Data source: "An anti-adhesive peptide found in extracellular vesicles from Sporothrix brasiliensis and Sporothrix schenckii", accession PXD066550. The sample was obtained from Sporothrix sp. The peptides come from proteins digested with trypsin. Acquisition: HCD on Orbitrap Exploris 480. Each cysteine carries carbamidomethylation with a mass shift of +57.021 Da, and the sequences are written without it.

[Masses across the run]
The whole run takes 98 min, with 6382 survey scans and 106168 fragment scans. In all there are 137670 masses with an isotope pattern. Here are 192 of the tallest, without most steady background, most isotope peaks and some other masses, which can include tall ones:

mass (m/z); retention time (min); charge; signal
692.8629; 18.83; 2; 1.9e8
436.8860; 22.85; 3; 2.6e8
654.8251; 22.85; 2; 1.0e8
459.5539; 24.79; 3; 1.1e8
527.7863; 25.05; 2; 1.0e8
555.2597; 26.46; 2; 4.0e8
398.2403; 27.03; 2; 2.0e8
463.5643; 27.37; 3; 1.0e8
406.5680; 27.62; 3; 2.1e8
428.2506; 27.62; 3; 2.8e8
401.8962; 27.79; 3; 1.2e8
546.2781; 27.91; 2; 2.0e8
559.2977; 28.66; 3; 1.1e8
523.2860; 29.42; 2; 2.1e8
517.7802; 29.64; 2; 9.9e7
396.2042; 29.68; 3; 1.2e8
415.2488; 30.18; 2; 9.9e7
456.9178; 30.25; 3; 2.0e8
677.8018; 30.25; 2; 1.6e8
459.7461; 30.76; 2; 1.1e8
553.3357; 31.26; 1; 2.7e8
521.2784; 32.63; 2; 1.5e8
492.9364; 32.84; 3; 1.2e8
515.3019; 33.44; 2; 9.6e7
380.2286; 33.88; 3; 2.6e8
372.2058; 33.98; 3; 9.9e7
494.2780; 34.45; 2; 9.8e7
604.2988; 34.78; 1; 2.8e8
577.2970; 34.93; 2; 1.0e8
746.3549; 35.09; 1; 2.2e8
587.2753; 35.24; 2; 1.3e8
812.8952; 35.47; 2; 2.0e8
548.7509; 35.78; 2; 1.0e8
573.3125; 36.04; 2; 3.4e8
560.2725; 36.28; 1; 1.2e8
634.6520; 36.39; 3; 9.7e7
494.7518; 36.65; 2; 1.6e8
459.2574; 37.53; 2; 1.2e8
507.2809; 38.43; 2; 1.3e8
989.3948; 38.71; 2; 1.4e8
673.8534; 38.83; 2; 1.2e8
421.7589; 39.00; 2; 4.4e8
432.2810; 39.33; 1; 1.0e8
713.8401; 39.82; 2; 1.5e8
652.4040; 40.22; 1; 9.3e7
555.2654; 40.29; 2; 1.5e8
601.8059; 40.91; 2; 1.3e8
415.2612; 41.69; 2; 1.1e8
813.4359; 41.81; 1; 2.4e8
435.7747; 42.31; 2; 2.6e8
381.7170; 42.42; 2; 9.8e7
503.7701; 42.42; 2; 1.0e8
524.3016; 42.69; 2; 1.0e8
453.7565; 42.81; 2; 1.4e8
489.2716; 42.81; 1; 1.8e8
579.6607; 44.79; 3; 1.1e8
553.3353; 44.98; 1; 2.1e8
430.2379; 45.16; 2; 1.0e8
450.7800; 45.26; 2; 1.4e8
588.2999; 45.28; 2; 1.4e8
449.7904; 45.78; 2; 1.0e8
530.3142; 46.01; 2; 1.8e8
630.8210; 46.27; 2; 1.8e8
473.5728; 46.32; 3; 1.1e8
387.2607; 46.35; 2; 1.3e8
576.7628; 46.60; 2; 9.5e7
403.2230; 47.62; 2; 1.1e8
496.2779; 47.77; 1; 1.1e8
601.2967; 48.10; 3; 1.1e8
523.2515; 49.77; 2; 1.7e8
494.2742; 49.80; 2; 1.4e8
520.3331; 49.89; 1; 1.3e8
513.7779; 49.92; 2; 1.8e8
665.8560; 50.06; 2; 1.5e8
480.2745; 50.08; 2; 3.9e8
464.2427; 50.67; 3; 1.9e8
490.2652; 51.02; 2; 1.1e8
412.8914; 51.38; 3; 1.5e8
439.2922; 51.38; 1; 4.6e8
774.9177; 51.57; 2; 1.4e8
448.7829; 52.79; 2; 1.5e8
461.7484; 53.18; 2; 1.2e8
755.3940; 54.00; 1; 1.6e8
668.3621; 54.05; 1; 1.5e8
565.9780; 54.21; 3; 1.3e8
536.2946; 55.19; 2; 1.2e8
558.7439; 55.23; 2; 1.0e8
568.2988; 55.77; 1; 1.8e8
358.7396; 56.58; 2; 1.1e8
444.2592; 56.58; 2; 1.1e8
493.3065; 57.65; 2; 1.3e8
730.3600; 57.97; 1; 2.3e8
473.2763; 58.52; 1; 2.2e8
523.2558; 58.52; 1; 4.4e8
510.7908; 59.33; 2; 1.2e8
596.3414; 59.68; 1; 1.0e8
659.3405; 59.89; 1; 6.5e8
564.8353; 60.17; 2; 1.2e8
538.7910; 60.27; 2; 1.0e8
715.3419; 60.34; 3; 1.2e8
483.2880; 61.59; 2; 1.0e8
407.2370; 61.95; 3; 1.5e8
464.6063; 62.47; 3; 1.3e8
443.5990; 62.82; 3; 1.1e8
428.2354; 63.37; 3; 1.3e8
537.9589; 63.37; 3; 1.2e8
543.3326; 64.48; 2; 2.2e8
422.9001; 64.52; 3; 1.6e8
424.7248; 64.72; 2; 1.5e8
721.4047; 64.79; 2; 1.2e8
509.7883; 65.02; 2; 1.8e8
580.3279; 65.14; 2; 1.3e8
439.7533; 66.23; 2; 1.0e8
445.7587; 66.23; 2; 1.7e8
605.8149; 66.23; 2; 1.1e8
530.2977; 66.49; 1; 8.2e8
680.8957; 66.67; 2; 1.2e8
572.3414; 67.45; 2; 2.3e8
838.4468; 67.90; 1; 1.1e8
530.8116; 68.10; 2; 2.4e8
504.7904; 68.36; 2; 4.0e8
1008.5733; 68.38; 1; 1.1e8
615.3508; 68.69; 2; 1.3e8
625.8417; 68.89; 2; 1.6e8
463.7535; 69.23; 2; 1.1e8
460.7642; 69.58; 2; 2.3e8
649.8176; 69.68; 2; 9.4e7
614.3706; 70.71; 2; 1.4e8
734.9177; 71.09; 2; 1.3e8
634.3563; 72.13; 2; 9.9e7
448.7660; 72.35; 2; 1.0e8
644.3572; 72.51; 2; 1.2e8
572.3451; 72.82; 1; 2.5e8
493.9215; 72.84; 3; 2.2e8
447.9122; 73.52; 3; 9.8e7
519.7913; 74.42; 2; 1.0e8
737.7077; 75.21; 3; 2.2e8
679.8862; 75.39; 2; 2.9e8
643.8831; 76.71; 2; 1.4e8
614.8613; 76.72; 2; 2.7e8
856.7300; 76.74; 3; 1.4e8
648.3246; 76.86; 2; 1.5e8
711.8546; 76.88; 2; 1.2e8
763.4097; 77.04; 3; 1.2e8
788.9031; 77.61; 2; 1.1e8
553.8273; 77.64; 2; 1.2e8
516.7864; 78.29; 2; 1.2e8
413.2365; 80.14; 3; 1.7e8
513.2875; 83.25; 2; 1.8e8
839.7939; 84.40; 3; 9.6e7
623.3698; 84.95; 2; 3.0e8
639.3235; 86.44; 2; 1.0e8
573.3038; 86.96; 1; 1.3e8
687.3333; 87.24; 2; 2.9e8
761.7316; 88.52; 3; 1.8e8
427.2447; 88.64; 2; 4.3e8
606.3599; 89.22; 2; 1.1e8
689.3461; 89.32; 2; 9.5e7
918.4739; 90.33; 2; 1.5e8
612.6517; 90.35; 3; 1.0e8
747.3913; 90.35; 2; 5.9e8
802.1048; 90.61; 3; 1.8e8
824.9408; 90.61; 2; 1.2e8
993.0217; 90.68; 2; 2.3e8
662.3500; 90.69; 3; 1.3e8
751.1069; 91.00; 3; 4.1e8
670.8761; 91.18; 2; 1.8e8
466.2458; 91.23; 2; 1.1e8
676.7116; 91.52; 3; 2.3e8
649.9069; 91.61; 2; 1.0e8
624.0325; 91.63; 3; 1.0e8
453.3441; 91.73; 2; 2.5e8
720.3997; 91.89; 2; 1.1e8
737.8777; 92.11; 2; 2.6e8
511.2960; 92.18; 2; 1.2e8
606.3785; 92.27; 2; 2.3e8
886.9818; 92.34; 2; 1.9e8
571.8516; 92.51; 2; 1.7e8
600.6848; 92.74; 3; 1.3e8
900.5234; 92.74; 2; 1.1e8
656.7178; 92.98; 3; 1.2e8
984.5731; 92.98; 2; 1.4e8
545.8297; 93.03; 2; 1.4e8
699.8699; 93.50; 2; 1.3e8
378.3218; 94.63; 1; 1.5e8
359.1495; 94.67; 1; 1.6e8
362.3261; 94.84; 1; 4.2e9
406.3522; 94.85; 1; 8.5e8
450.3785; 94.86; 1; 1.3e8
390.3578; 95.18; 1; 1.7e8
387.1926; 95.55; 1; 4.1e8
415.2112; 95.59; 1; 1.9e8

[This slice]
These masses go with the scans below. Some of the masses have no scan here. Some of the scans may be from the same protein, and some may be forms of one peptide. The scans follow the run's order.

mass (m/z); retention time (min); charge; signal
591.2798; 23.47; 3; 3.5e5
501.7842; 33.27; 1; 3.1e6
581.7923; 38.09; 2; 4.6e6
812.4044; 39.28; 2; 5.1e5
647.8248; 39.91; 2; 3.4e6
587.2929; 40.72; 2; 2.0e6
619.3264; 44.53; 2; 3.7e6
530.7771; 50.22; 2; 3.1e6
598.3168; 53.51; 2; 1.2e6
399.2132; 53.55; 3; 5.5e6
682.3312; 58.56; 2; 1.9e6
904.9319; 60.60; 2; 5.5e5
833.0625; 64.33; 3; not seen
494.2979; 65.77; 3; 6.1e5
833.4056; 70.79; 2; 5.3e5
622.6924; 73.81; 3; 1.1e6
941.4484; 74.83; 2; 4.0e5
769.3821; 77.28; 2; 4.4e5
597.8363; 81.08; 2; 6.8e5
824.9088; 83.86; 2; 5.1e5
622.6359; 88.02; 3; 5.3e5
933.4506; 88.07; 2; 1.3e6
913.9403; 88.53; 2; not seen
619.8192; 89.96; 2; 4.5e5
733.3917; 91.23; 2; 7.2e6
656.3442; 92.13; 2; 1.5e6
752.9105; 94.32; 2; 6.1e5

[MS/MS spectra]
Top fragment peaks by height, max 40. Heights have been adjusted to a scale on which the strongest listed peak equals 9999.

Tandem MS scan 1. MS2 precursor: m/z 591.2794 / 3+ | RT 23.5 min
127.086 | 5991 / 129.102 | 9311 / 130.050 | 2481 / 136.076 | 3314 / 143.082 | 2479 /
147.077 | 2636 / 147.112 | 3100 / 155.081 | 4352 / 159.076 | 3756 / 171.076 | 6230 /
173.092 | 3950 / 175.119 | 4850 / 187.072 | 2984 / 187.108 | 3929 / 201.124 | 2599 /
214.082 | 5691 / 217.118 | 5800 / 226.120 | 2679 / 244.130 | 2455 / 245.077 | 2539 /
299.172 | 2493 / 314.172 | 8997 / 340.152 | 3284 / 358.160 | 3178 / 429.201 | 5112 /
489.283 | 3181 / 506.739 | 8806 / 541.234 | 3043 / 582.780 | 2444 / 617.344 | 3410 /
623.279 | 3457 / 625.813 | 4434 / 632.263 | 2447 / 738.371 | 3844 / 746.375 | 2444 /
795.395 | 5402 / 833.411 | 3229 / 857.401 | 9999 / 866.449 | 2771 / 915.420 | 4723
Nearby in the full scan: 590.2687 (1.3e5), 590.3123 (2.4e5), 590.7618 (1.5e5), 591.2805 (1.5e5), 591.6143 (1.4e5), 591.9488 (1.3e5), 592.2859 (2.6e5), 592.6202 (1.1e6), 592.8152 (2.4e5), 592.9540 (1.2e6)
Peak annotations: 159.08 (b2), 175.12 (y1), 489.28 (y4), 617.34 (y5), 746.38 (y6), 833.41 (y7)
Peptide call: ASHAVTENESEQLNSR
Estimated confidence: 0.90
Not ruled out: none

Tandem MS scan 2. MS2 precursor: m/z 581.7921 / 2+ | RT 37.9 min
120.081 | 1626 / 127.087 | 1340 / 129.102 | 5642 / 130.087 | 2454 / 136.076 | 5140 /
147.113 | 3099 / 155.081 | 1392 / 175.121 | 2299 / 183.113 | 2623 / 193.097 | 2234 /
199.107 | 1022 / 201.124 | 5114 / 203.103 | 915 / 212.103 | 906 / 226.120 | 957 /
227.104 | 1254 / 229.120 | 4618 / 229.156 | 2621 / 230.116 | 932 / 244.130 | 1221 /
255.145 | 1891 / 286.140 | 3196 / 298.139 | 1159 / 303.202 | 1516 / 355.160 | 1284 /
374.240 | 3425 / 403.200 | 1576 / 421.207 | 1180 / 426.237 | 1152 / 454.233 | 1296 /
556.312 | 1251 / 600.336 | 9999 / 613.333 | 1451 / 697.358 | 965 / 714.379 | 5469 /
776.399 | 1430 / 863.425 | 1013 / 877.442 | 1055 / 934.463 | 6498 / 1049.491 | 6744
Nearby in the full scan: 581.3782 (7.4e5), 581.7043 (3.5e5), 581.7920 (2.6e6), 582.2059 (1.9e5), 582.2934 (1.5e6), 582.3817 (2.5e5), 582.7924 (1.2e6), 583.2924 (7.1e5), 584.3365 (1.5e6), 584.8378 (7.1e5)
Peak annotations: 129.10 (y1-H2O), 130.09 (y1-NH3), 136.08 (imm(Y)), 147.11 (y1), 199.11 (PE-CO internal), 201.12 (a2), 212.10 (NP internal), 227.10 (PE internal), 229.12 (b2), 229.16 (y2-NH3), 286.14 (b3), 298.14 (PEA internal), 303.20 (y3), 355.16 (PEAG internal), 374.24 (y4), 454.23 (PEAGV internal), 600.34 (y6), 697.36 (y7-NH3), 714.38 (y7), 877.44 (y8), 934.46 (y9), 1049.49 (y10)
Peptide call: IDGYNPEAGVK
Estimated confidence: 0.99
Not ruled out: none

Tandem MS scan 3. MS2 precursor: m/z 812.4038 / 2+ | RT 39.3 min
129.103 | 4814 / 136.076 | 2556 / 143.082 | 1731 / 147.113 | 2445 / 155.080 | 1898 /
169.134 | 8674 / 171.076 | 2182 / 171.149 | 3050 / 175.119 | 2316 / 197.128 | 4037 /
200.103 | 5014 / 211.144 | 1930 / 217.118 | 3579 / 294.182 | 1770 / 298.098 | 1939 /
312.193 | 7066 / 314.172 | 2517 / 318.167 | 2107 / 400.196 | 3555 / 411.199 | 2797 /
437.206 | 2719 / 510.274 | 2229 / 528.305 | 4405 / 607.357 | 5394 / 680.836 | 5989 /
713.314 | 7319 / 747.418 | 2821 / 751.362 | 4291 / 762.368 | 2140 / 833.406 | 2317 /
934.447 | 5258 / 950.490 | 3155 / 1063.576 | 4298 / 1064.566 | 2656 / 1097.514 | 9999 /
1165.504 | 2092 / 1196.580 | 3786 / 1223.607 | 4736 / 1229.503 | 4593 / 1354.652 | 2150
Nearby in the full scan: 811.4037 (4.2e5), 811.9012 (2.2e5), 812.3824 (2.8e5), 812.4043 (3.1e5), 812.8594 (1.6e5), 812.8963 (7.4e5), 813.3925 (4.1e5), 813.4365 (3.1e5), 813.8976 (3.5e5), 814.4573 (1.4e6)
Peak annotations: 136.08 (imm(Y)), 175.12 (y1), 400.20 (b3), 680.84 (y12^2), 950.49 (y9), 1063.58 (y10), 1223.61 (y11)
Peptide call: YVHCLNSTLTATSR selected as M+1
Estimated confidence: 0.90
Not ruled out: none

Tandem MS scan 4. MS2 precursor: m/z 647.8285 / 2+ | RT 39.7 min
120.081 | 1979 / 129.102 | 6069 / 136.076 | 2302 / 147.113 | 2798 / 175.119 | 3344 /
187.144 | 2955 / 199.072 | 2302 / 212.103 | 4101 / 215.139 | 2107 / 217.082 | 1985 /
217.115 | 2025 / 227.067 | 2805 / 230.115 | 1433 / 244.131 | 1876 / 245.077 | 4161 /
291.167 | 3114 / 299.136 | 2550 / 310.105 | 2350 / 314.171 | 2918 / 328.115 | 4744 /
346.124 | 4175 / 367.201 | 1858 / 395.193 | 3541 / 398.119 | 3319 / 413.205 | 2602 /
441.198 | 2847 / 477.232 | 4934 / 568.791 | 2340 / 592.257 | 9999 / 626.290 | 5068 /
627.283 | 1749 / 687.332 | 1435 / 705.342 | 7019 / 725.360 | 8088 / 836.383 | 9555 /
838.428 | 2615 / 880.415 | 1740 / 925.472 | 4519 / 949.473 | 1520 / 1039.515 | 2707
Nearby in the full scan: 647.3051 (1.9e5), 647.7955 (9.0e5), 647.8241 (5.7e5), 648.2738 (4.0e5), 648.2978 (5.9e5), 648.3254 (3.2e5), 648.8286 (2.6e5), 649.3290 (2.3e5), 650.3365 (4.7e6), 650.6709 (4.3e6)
Peak annotations: 136.08 (imm(Y)), 175.12 (y1), 299.14 (PNS internal), 568.79 (y10^2), 626.29 (y5), 725.36 (y6), 925.47 (y8), 1039.52 (y9)
Peptide call: GTPNSIVSSYNR
Estimated confidence: 0.90
Not ruled out: none

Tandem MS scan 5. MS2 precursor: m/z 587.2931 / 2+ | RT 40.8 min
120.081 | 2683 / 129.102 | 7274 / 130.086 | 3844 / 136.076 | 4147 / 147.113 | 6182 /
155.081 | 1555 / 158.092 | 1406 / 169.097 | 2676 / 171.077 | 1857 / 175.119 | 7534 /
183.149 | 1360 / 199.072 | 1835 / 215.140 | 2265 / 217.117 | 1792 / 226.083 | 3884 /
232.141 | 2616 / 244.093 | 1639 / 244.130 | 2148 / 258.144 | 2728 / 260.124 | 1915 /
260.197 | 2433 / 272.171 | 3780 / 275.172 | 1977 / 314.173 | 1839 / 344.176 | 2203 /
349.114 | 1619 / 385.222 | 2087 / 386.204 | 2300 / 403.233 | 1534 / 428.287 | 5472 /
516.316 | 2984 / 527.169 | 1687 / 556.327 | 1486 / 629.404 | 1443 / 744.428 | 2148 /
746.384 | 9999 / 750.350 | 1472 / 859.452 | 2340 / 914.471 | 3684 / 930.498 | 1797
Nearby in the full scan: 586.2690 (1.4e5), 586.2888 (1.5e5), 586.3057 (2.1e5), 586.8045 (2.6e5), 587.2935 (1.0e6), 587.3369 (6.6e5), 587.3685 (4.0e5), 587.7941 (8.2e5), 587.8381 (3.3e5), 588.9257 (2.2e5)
Peak annotations: 129.10 (y1-H2O), 130.09 (y1-NH3), 147.11 (y1), 226.08 (b2-H2O), 244.09 (b2), 258.14 (y2-NH3), 275.17 (y2), 385.22 (y3-H2O), 386.20 (y3-NH3), 403.23 (y3), 516.32 (y4), 527.17 (b5-H2O), 629.40 (y5), 744.43 (y6), 859.45 (y7), 930.50 (y8)
Peptide call: ENADDLLQQK
Estimated confidence: 0.99
Not ruled out: none

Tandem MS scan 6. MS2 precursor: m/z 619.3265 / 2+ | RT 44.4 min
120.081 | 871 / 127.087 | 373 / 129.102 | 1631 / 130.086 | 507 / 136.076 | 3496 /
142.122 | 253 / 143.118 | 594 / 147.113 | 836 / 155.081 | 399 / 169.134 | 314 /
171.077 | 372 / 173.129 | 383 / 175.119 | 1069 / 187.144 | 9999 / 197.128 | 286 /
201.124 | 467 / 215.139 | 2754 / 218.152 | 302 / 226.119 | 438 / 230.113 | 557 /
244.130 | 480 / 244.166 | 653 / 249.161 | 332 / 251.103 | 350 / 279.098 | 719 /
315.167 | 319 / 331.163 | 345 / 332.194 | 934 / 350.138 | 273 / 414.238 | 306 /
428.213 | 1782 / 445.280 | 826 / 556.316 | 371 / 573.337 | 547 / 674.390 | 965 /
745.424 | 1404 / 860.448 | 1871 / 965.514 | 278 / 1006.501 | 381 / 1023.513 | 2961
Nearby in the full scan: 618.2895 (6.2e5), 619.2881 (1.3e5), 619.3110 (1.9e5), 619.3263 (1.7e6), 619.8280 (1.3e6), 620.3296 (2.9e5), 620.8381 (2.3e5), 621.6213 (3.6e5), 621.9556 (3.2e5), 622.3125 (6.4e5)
Peak annotations: 129.10 (y1-H2O), 130.09 (y1-NH3), 136.08 (imm(Y)), 147.11 (y1), 187.14 (a2), 197.13 (b2-H2O), 201.12 (y2-NH3), 215.14 (b2), 218.15 (y2), 230.11 (TQ internal), 251.10 (YD-CO internal), 279.10 (YD internal), 315.17 (y3-NH3), 332.19 (y3), 350.14 (YDA internal), 414.24 (ATQL internal), 445.28 (y4), 556.32 (y5-NH3), 573.34 (y5), 674.39 (y6), 745.42 (y7), 860.45 (y8), 1023.51 (y9)
Peptide call: TLYDATQLNAK
Estimated confidence: 0.99
Not ruled out: none

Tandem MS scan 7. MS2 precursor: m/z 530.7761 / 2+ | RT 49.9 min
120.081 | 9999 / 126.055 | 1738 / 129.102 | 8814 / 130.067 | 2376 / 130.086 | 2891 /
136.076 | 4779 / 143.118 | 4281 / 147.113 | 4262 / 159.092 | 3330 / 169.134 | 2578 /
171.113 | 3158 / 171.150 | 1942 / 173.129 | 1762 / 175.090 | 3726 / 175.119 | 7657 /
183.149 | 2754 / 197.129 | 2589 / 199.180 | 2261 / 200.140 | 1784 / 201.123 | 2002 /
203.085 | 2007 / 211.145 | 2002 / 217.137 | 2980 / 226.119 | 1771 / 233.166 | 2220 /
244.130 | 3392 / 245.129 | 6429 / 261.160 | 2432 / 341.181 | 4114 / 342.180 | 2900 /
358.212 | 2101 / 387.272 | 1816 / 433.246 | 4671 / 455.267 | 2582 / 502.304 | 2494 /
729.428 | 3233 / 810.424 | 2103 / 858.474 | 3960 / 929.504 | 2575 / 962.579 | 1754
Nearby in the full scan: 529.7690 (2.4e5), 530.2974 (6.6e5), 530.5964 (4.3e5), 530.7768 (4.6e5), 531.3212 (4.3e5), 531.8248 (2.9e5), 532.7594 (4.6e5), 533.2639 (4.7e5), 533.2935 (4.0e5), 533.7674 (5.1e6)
Peak annotations: 175.09 (a2), 175.12 (y1), 203.09 (b2), 387.27 (y3), 502.30 (y4), 729.43 (y6), 858.47 (y7), 929.50 (y8)
Peptide call: MAENLDIVR
Estimated confidence: 0.99
Not ruled out: none

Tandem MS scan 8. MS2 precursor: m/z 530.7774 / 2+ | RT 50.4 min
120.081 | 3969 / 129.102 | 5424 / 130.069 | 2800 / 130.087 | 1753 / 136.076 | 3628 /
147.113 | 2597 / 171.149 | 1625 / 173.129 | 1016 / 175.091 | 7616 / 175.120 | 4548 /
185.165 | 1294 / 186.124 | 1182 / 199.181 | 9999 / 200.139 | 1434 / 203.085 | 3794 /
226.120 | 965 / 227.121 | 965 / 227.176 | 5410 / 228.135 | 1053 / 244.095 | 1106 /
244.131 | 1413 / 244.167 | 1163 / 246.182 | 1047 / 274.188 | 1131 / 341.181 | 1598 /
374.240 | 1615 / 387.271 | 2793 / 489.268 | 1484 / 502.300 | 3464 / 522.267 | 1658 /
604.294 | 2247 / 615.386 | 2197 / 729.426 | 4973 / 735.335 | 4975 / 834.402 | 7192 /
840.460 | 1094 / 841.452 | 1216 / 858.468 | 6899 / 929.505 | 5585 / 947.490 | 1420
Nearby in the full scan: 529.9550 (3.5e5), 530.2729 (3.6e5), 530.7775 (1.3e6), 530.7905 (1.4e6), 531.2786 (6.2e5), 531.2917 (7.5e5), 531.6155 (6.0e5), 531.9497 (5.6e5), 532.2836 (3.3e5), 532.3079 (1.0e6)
The same precursor as scan 7. The peaks in common include scan 7's b2, y1, y3, y4, y6, y7 and y8.
Peak annotations: 175.09 (a2), 175.12 (y1), 200.14 (NL-CO internal), 203.09 (b2), 228.14 (NL internal), 244.10 (EN internal), 274.19 (y2), 387.27 (y3), 502.30 (y4), 522.27 (prec-NH3^2), 615.39 (y5), 729.43 (y6), 840.46 (y7-H2O), 858.47 (y7), 929.51 (y8)
Peptide call: MAENLDIVR
Estimated confidence: 0.99
Not ruled out: none

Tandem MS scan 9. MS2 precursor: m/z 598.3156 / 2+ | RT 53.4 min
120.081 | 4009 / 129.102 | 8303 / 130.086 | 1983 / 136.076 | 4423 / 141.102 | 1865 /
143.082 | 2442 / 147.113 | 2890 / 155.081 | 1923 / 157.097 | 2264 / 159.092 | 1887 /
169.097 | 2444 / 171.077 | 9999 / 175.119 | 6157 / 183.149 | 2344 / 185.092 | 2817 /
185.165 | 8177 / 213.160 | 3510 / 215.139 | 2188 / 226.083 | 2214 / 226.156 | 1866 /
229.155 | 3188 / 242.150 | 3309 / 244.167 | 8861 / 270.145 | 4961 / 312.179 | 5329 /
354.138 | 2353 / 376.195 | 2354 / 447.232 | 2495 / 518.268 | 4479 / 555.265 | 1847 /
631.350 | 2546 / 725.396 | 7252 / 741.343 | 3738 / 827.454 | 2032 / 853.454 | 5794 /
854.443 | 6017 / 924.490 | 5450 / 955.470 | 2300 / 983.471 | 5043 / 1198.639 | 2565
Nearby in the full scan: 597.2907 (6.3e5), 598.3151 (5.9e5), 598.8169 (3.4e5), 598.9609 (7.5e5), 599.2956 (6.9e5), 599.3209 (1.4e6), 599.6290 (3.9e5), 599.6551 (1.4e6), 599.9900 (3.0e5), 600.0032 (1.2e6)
Peak annotations: 159.09 (imm(W)), 175.12 (y1), 185.17 (a2), 213.16 (b2), 312.18 (y2), 555.27 (y4), 741.34 (y5), 983.47 (y7)
Peptide call: VIELWQDHR
Estimated confidence: 0.99
Not ruled out: none

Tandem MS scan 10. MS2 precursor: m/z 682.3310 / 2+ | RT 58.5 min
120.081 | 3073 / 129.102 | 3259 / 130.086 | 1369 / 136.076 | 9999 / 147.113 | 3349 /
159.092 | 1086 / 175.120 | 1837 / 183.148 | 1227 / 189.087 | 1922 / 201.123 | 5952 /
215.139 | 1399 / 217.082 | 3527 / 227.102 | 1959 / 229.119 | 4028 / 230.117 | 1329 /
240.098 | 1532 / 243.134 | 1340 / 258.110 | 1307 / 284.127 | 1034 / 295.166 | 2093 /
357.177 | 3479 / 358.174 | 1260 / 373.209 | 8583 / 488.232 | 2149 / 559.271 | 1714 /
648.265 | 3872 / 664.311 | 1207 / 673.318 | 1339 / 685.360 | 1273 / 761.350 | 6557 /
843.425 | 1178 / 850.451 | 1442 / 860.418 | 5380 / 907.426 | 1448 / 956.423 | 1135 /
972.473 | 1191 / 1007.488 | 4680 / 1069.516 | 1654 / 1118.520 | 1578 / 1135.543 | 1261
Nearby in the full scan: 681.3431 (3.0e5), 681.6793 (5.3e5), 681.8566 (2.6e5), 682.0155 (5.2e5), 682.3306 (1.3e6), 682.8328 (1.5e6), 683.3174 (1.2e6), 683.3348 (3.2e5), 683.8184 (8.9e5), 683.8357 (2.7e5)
Peak annotations: 120.08 (imm(F)), 129.10 (y1-H2O), 130.09 (y1-NH3), 147.11 (y1), 201.12 (a2), 227.10 (PE internal), 229.12 (b2), 240.10 (EQ-H2O internal), 258.11 (EQ internal), 357.18 (b3), 373.21 (y3), 488.23 (y4), 559.27 (y9-H2O^2), 648.27 (y5), 761.35 (y6), 860.42 (y7), 1007.49 (y8), 1118.52 (y9-NH3), 1135.54 (y9)
Peptide call: VEQFVLCDPEK
Estimated confidence: 0.99
Not ruled out: none

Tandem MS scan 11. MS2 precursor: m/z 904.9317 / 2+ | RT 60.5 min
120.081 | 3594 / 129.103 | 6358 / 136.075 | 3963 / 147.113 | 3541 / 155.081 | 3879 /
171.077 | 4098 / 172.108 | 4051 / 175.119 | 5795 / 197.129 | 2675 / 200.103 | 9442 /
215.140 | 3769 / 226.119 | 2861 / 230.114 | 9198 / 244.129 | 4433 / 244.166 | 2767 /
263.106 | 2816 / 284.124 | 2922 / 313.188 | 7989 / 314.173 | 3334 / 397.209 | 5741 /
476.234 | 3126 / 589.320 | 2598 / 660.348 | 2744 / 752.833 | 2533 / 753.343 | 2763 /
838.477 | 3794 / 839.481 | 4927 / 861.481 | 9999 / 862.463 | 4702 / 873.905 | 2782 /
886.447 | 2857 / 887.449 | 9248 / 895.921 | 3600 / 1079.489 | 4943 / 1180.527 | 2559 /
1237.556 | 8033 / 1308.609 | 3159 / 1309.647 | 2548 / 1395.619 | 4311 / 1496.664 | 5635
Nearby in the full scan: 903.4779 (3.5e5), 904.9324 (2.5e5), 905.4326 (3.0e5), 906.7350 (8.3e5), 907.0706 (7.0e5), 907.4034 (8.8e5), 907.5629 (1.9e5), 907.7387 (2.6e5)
Peak annotations: 129.10 (y1-H2O), 147.11 (y1), 172.11 (a2), 200.10 (b2), 230.11 (AGT internal), 313.19 (b3), 314.17 (ALE internal), 397.21 (b4-NH3), 476.23 (y4), 589.32 (y5), 660.35 (y6), 895.92 (prec-H2O^2), 1079.49 (y10), 1180.53 (y11), 1237.56 (y12), 1308.61 (y13), 1395.62 (y14), 1496.66 (y15)
Peptide call: QAITSAGTGCMAALEAEK
Estimated confidence: 0.99
Not ruled out: none

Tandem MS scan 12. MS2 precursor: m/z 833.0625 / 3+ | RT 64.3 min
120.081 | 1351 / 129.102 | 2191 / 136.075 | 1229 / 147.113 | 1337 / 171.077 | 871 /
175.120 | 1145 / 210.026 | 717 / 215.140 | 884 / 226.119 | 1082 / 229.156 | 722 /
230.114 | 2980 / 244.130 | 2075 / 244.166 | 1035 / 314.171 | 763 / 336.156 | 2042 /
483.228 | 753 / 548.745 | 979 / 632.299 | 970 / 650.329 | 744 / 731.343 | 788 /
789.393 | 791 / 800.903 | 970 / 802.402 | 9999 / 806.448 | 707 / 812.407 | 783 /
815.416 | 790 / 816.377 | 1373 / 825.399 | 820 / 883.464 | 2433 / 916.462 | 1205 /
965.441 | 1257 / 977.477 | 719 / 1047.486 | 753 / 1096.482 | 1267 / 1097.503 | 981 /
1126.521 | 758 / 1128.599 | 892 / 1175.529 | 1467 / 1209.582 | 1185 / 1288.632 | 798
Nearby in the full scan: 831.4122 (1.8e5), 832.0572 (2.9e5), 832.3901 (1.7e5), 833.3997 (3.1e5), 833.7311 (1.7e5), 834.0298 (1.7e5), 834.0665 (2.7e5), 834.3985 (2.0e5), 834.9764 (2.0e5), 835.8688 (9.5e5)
Peak annotations: 129.10 (y1-H2O), 147.11 (y1), 230.11 (GAT internal), 244.13 (y2-NH3), 483.23 (b9^2), 548.75 (b10^2), 632.30 (y6), 650.33 (b6), 965.44 (b9), 1047.49 (y10), 1096.48 (b10), 1175.53 (y12), 1209.58 (b11), 1288.63 (y13)
Peptide call: GHLDNISNNMLIGATNAENGEANK
Estimated confidence: 0.90
Not ruled out: none

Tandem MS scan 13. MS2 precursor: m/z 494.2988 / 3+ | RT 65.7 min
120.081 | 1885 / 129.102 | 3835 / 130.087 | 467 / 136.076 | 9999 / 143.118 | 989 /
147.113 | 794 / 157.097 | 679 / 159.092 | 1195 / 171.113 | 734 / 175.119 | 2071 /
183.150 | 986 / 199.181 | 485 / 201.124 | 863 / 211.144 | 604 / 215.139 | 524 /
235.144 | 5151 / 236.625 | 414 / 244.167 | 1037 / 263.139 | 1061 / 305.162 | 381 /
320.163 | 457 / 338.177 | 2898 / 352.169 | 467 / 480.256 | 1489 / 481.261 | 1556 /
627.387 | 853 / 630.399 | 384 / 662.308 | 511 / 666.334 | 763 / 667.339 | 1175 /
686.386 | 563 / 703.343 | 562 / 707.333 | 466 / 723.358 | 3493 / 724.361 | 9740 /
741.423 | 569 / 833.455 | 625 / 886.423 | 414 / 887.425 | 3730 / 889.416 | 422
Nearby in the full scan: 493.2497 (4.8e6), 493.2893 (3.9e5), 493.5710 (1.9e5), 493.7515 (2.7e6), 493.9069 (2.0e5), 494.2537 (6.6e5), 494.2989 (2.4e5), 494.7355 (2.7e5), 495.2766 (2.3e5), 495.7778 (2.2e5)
Peak annotations: 129.10 (y1-H2O), 130.09 (y1-NH3), 147.11 (y1), 244.17 (y2), 627.39 (y7), 741.42 (b7)
Peptide call: IKDEIAALGGVVAPK
Estimated confidence: 0.65
Not ruled out: none

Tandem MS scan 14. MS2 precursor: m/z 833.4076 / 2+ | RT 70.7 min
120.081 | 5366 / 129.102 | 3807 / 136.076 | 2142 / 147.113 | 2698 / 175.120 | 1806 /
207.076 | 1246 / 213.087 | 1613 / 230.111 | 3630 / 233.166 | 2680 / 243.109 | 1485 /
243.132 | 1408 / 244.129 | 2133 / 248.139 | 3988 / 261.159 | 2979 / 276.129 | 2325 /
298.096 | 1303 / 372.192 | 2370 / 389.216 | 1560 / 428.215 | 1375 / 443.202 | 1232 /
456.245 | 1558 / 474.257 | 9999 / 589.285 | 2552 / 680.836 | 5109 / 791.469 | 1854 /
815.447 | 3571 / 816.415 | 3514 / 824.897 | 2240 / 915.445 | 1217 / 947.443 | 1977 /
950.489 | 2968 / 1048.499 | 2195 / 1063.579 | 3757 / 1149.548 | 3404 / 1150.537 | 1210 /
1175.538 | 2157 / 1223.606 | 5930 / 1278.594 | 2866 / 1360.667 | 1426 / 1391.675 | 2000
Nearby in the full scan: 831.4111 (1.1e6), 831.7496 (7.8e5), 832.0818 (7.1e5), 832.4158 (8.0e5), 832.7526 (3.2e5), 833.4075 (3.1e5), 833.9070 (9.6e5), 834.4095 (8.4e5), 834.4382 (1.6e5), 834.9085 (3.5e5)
Peak annotations: 136.08 (imm(Y)), 175.12 (y1), 207.08 (b1), 443.20 (b3), 680.84 (y12^2), 824.90 (prec-NH3^2), 950.49 (y9), 1063.58 (y10), 1223.61 (y11), 1360.67 (y12)
Peptide call: [+43.0058]-YVHCLNSTLTATSR
Estimated confidence: 0.35
Not ruled out: none

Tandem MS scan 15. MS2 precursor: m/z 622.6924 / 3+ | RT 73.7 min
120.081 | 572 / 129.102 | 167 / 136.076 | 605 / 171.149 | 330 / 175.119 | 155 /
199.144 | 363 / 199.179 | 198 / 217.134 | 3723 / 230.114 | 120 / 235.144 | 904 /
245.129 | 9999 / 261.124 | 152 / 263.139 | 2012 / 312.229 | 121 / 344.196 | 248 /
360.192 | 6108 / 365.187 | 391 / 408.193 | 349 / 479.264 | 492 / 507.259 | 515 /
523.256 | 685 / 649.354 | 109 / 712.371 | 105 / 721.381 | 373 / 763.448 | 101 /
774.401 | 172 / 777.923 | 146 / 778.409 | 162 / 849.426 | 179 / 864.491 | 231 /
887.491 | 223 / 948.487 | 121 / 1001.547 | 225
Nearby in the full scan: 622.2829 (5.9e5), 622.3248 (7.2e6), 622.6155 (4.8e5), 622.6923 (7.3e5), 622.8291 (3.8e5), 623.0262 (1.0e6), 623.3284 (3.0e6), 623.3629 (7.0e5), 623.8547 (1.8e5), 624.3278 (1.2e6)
Peak annotations: 136.08 (imm(Y)), 171.15 (a2), 175.12 (y1), 199.14 (b2), 312.23 (b3), 649.35 (y13^2), 712.37 (y15-H2O^2), 721.38 (y15^2), 763.45 (y7), 777.92 (y16^2), 864.49 (y8), 1001.55 (y9)
Peptide call: VVIIGSGPAAHTAAIYLGR
Estimated confidence: 0.90
Not ruled out: none

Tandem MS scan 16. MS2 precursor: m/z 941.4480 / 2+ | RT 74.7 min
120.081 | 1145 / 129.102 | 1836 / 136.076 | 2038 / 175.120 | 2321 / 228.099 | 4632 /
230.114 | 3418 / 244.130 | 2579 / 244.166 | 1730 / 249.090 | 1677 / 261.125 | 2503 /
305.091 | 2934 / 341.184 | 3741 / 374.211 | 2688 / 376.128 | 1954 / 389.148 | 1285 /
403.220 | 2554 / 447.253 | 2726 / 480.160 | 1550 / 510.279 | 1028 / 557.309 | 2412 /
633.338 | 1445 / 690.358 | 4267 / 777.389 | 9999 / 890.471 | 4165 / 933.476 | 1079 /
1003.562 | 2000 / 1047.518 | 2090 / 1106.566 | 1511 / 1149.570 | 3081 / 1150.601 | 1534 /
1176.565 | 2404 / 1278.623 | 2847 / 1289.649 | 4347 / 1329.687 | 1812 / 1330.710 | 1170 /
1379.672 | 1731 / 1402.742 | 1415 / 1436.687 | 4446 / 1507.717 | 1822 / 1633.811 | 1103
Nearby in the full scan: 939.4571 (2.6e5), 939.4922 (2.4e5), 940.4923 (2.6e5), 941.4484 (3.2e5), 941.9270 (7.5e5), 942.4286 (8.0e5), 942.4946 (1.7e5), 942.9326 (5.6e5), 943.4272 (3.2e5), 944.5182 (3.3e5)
Peak annotations: 120.08 (imm(F)), 175.12 (y1), 249.09 (b2), 480.16 (b4), 557.31 (y5), 933.48 (y8), 1047.52 (y9), 1176.57 (y10), 1289.65 (y11), 1402.74 (y12), 1633.81 (y14)
Peptide call: TM[+15.9949]CAILENFQTPEGVR
Estimated confidence: 0.99
Not ruled out: none

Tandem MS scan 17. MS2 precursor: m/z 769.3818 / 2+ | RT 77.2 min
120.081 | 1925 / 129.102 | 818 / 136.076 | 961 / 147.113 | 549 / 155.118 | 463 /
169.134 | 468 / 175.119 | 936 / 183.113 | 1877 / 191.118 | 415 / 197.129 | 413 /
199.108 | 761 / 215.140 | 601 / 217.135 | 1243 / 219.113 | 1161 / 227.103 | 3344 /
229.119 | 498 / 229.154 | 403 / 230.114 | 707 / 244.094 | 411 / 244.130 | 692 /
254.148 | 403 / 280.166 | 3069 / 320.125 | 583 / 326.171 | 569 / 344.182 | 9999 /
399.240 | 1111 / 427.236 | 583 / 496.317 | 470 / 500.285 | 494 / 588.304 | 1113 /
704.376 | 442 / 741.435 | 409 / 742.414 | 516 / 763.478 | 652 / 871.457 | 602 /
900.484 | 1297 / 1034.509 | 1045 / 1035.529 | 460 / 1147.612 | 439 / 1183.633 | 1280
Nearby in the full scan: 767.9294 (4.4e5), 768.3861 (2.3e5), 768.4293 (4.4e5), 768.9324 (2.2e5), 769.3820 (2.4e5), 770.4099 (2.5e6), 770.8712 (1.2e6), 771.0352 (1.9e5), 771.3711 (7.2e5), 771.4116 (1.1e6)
Peak annotations: 120.08 (imm(F)), 136.08 (imm(Y)), 175.12 (y1), 320.13 (b3), 500.29 (y4), 742.41 (y6), 871.46 (y7), 1147.61 (y9)
Peptide call: FDGALYELEPVER
Estimated confidence: 0.99
Not ruled out: none

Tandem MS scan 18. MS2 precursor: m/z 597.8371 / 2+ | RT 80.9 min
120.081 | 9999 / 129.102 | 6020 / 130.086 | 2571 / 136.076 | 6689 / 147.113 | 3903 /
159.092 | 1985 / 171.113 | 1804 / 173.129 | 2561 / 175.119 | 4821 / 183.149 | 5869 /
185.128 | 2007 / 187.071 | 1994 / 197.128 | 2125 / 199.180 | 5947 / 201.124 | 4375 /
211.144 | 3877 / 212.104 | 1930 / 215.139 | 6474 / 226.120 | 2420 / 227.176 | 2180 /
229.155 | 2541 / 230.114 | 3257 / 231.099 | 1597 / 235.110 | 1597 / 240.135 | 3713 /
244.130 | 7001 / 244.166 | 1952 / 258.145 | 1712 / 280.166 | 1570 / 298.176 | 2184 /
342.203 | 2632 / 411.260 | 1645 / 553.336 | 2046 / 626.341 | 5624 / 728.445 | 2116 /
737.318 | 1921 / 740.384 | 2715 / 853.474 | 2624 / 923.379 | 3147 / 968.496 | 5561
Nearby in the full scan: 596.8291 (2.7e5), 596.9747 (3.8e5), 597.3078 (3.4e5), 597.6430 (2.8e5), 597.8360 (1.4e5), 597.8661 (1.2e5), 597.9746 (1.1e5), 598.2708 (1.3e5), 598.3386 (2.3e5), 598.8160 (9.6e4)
Peak annotations: 159.09 (imm(W)), 175.12 (y1), 199.18 (a2), 227.18 (b2), 342.20 (b3), 626.34 (y5), 740.38 (y6), 853.47 (y7), 968.50 (y8)
Peptide call: LIDINPWAPR
Estimated confidence: 0.90
Not ruled out: none

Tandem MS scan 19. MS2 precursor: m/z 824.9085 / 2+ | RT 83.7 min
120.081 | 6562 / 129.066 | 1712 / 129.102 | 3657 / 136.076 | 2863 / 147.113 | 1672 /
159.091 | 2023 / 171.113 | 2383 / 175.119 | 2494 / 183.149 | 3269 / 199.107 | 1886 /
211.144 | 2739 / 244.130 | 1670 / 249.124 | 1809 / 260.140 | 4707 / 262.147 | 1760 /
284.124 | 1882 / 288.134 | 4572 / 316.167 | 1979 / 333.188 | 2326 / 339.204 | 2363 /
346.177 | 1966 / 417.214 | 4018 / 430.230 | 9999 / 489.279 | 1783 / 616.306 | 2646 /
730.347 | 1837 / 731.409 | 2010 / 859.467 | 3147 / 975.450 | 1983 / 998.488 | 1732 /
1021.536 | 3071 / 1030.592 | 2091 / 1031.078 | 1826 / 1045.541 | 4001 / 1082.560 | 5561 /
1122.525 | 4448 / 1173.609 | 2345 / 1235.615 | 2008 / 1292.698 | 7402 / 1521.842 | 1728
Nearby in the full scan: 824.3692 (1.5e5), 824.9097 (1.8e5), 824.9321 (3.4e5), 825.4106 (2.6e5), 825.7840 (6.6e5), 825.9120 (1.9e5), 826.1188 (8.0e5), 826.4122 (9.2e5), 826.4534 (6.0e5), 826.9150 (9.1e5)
Peak annotations: 120.08 (imm(F)), 159.09 (imm(W)), 175.12 (y1), 249.12 (a2), 262.15 (y2), 430.23 (y7^2), 489.28 (y4), 731.41 (y6), 859.47 (y7), 1045.54 (y8), 1173.61 (y9)
Peptide call: EFAQQWQEIVQSR
Estimated confidence: 0.99
Not ruled out: none

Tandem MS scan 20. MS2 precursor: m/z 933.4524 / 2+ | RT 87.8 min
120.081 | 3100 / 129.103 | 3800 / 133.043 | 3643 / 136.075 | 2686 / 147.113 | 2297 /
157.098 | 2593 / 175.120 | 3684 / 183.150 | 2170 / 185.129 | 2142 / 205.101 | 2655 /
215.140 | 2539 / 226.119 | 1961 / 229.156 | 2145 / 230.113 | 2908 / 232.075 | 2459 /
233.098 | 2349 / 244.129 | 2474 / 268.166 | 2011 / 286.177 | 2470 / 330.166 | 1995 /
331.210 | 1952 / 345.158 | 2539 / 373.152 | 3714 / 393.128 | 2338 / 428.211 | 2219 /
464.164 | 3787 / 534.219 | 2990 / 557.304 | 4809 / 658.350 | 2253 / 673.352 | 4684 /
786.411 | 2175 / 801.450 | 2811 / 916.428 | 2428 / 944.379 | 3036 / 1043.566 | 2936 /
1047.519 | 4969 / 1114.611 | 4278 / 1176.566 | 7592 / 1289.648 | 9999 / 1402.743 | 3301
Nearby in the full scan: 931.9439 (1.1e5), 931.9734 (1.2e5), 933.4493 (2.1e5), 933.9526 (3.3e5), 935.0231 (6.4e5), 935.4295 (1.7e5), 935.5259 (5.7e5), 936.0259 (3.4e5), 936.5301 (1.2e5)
Relative to scan 16, this peptide measures about 15.99 Da lighter. Recurring here: that scan's y1, y5, y9, y10, y11 and y12. Shifted by that mass: that scan's b2 to 233.10, b4 to 464.16.
Peak annotations: 120.08 (imm(F)), 129.10 (GV-CO internal), 133.04 (imm(C(cam))), 157.10 (GV internal), 175.12 (y1), 185.13 (AI internal), 205.10 (a2), 230.11 (QT internal), 232.08 (CA internal), 233.10 (b2), 331.21 (y3), 345.16 (CAI internal), 393.13 (b3), 464.16 (b4), 557.30 (y5), 658.35 (y6), 786.41 (y7), 1047.52 (y9), 1176.57 (y10), 1289.65 (y11), 1402.74 (y12)
Peptide call: TMCAILENFQTPEGVR
Estimated confidence: 0.99
Not ruled out: none

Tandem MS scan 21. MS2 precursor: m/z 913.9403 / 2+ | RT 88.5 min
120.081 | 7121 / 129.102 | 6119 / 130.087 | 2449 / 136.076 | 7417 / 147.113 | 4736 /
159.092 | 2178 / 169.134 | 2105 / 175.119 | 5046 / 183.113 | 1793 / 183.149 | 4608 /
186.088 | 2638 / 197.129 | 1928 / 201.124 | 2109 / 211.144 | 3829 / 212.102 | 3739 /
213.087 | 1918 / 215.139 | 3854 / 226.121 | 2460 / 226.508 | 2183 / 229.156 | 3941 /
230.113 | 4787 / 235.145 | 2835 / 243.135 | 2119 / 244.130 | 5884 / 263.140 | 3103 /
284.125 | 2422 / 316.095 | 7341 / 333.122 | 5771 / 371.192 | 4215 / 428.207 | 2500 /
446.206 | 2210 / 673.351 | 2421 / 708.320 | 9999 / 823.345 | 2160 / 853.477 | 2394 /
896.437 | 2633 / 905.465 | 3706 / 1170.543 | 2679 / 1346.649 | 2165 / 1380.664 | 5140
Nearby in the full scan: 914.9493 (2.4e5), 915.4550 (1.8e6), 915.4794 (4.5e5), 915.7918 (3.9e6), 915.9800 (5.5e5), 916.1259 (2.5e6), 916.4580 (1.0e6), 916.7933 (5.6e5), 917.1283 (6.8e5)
Peak annotations: 120.08 (imm(F)), 129.10 (y1-H2O), 130.09 (y1-NH3), 136.08 (imm(Y)), 147.11 (y1), 183.15 (LP-CO internal), 186.09 (b2), 197.13 (LT-H2O internal), 211.14 (LP internal), 213.09 (DP internal), 215.14 (LT internal), 244.13 (y2-H2O), 284.13 (DPA internal), 316.10 (b3-NH3), 333.12 (b3), 446.21 (b4), 673.35 (PLTFVD internal), 708.32 (y6), 823.35 (y7), 1170.54 (y10), 1380.66 (y12)
Peptide call: QGM[+15.9949]LPLTFVDPADYDK selected as M+1
Estimated confidence: 0.90
Not ruled out: none

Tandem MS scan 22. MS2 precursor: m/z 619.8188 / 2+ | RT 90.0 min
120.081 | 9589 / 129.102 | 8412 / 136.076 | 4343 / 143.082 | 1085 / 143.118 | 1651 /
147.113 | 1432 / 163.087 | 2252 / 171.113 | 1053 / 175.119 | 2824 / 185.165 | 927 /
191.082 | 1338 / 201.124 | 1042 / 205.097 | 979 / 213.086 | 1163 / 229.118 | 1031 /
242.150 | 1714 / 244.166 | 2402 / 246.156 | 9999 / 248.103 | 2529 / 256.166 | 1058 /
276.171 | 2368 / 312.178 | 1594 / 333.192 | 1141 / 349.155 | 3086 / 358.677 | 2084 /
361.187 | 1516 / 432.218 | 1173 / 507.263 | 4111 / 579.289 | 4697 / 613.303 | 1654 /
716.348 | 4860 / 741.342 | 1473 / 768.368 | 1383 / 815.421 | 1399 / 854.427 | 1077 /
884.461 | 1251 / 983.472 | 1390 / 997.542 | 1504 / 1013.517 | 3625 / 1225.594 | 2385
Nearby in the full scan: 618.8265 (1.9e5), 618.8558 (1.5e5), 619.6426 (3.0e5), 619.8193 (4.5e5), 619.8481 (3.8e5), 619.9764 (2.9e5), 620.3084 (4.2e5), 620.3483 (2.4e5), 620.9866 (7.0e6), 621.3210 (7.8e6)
Peak annotations: 143.08 (b1), 175.12 (y1), 256.17 (b2), 312.18 (y2), 741.34 (y5), 854.43 (y6), 983.47 (y7)
Peptide call: [+43.0058]-VIELWQDHR
Estimated confidence: 0.35
Not ruled out: none

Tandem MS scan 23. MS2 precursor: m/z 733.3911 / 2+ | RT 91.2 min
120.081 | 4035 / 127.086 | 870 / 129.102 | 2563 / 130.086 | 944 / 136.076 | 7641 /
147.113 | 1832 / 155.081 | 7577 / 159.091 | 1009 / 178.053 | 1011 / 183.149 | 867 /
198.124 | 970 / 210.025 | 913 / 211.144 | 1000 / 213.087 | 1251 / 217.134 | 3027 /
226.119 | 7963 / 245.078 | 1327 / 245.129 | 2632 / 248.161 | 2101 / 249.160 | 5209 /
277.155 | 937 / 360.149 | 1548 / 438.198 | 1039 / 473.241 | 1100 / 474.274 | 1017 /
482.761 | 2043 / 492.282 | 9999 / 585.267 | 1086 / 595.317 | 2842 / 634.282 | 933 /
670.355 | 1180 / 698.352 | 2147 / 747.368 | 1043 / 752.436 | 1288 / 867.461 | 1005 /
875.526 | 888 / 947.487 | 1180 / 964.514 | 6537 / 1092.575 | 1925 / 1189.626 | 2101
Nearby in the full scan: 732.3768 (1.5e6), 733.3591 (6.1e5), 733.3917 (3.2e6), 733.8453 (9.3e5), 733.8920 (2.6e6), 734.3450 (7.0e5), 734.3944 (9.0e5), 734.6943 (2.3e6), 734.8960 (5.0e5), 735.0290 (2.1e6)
Peak annotations: 120.08 (imm(F)), 127.09 (PG-CO internal), 129.10 (y1-H2O), 130.09 (y1-NH3), 136.08 (imm(Y)), 147.11 (y1), 155.08 (PG internal), 183.15 (LP-CO internal), 211.14 (LP internal), 213.09 (PD internal), 217.13 (PF-CO internal), 226.12 (PGA internal), 245.13 (PF internal), 248.16 (y2), 249.16 (a2), 277.16 (b2), 438.20 (PGAPD internal), 473.24 (PDFL internal), 474.27 (y4-H2O), 482.76 (y8^2), 492.28 (y4), 585.27 (PGAPDF internal), 595.32 (y11^2), 752.44 (y6), 867.46 (y7), 947.49 (y8-NH3), 964.51 (y8), 1092.58 (y10), 1189.63 (y11)
Peptide call: YLPGAPDFLPFTK
Estimated confidence: 0.99
Not ruled out: none

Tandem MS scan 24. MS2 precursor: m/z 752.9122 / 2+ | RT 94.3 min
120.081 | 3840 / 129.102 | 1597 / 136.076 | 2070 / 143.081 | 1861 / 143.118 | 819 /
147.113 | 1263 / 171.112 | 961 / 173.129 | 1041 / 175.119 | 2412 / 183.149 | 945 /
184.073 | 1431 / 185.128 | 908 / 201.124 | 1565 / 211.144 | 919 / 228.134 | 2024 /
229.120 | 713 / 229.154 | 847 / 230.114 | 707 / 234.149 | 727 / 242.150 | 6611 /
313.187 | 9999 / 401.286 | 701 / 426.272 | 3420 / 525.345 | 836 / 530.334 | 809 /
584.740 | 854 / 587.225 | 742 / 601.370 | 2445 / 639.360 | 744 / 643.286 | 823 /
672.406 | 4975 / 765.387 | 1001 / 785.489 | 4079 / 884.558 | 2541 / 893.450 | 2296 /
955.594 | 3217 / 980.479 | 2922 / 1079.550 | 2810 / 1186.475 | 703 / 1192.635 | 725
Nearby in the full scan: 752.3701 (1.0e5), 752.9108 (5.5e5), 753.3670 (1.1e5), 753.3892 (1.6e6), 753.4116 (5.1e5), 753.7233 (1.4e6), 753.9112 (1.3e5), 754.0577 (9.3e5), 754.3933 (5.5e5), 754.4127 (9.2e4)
Peak annotations: 120.08 (imm(F)), 129.10 (y1-H2O), 143.08 (b1), 143.12 (VA-CO internal), 147.11 (y1), 171.11 (VA internal), 185.13 (AI internal), 230.11 (AAS internal), 234.15 (y2), 242.15 (b2), 313.19 (b3), 426.27 (b4), 525.35 (b5), 765.39 (y7), 893.45 (y9), 980.48 (y10), 1079.55 (y11), 1192.64 (y12)
Peptide call: [+43.0058]-VVAIVSGAFNQAASK
Estimated confidence: 0.85
Not ruled out: none

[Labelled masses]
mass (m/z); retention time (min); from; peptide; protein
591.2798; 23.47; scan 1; ASHAVTENESEQLNSR; CAP-Gly domain-containing protein (A0ABP0AWU7)
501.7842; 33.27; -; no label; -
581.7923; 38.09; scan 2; IDGYNPEAGVK; SES1
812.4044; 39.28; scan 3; YVHCLNSTLTATSR selected as M+1; SES1
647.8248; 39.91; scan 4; GTPNSIVSSYNR; ACO1
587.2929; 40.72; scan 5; ENADDLLQQK; SES1
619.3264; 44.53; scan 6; TLYDATQLNAK; SES1
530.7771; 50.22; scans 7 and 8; MAENLDIVR; ACO1
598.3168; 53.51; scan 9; VIELWQDHR; SES1
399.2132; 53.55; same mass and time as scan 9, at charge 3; VIELWQDHR; SES1
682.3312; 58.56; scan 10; VEQFVLCDPEK; SES1
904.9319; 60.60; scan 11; QAITSAGTGCMAALEAEK; TRR1
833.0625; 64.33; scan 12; GHLDNISNNMLIGATNAENGEANK; ACO1
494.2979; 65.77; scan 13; IKDEIAALGGVVAPK (uncertain); Cell division cycle protein 123 (A0ABP0ALK2), if the peptide is right
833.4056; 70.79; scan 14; [+43.0058]-YVHCLNSTLTATSR (only a guess); SES1, if the peptide is right
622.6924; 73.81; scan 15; VVIIGSGPAAHTAAIYLGR; TRR1
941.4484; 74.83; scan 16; TM[+15.9949]CAILENFQTPEGVR; SES1
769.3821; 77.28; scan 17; FDGALYELEPVER; CAP-Gly domain-containing protein (A0ABP0AWU7)
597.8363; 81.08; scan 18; LIDINPWAPR; a variant or close relative of Cell division cycle protein 123 (A0ABP0ALK2)
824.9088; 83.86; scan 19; EFAQQWQEIVQSR; Cell division cycle protein 123 (A0ABP0ALK2)
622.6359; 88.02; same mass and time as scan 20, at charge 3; TMCAILENFQTPEGVR; SES1
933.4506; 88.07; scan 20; TMCAILENFQTPEGVR; SES1
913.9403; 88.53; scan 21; QGM[+15.9949]LPLTFVDPADYDK selected as M+1; ACO1
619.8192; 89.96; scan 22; [+43.0058]-VIELWQDHR (only a guess); SES1, if the peptide is right
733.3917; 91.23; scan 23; YLPGAPDFLPFTK; SES1
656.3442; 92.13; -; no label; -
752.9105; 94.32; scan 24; [+43.0058]-VVAIVSGAFNQAASK; SES1

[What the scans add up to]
- Scans 1 and 17: 2 peptides of CAP-Gly domain-containing protein (SEUCBS140593_001280, A0ABP0AWU7, Sporothrix eucalyptigena). These scans cover residues 696-711 and 840-852 of its 1501 residues.
- Scans 2, 3, 5, 6, 9, 10, 16, 20, 23 and 24: 9 peptides of serine--tRNA ligase (SES1, A0ABP0AYE0, Sporothrix eucalyptigena). These scans cover residues 35-43, 45-55, 71-80, 158-168, 296-306, 331-345, 392-421 and 429-441 of its 486 residues. Scans 14 and 22 may belong here too.
- Scans 4, 7, 8, 12 and 21: 4 peptides of Aconitate hydratase, mitochondrial (ACO1, A0ABP0BPQ0, Sporothrix eucalyptigena). These scans cover residues 55-63, 470-481, 616-639 and 710-725 of its 789 residues.
- Scans 11 and 15: 2 peptides of Thioredoxin reductase (TRR1, A0ABP0DN63, Sporothrix epigloea). These scans cover residues 80-98 and 369-386 of its 406 residues.
- Scans 18 and 19: 2 peptides of Cell division cycle protein 123 (SEUCBS140593_000011, A0ABP0ALK2, Sporothrix eucalyptigena) or of its close relatives. Scan 13 may belong here too.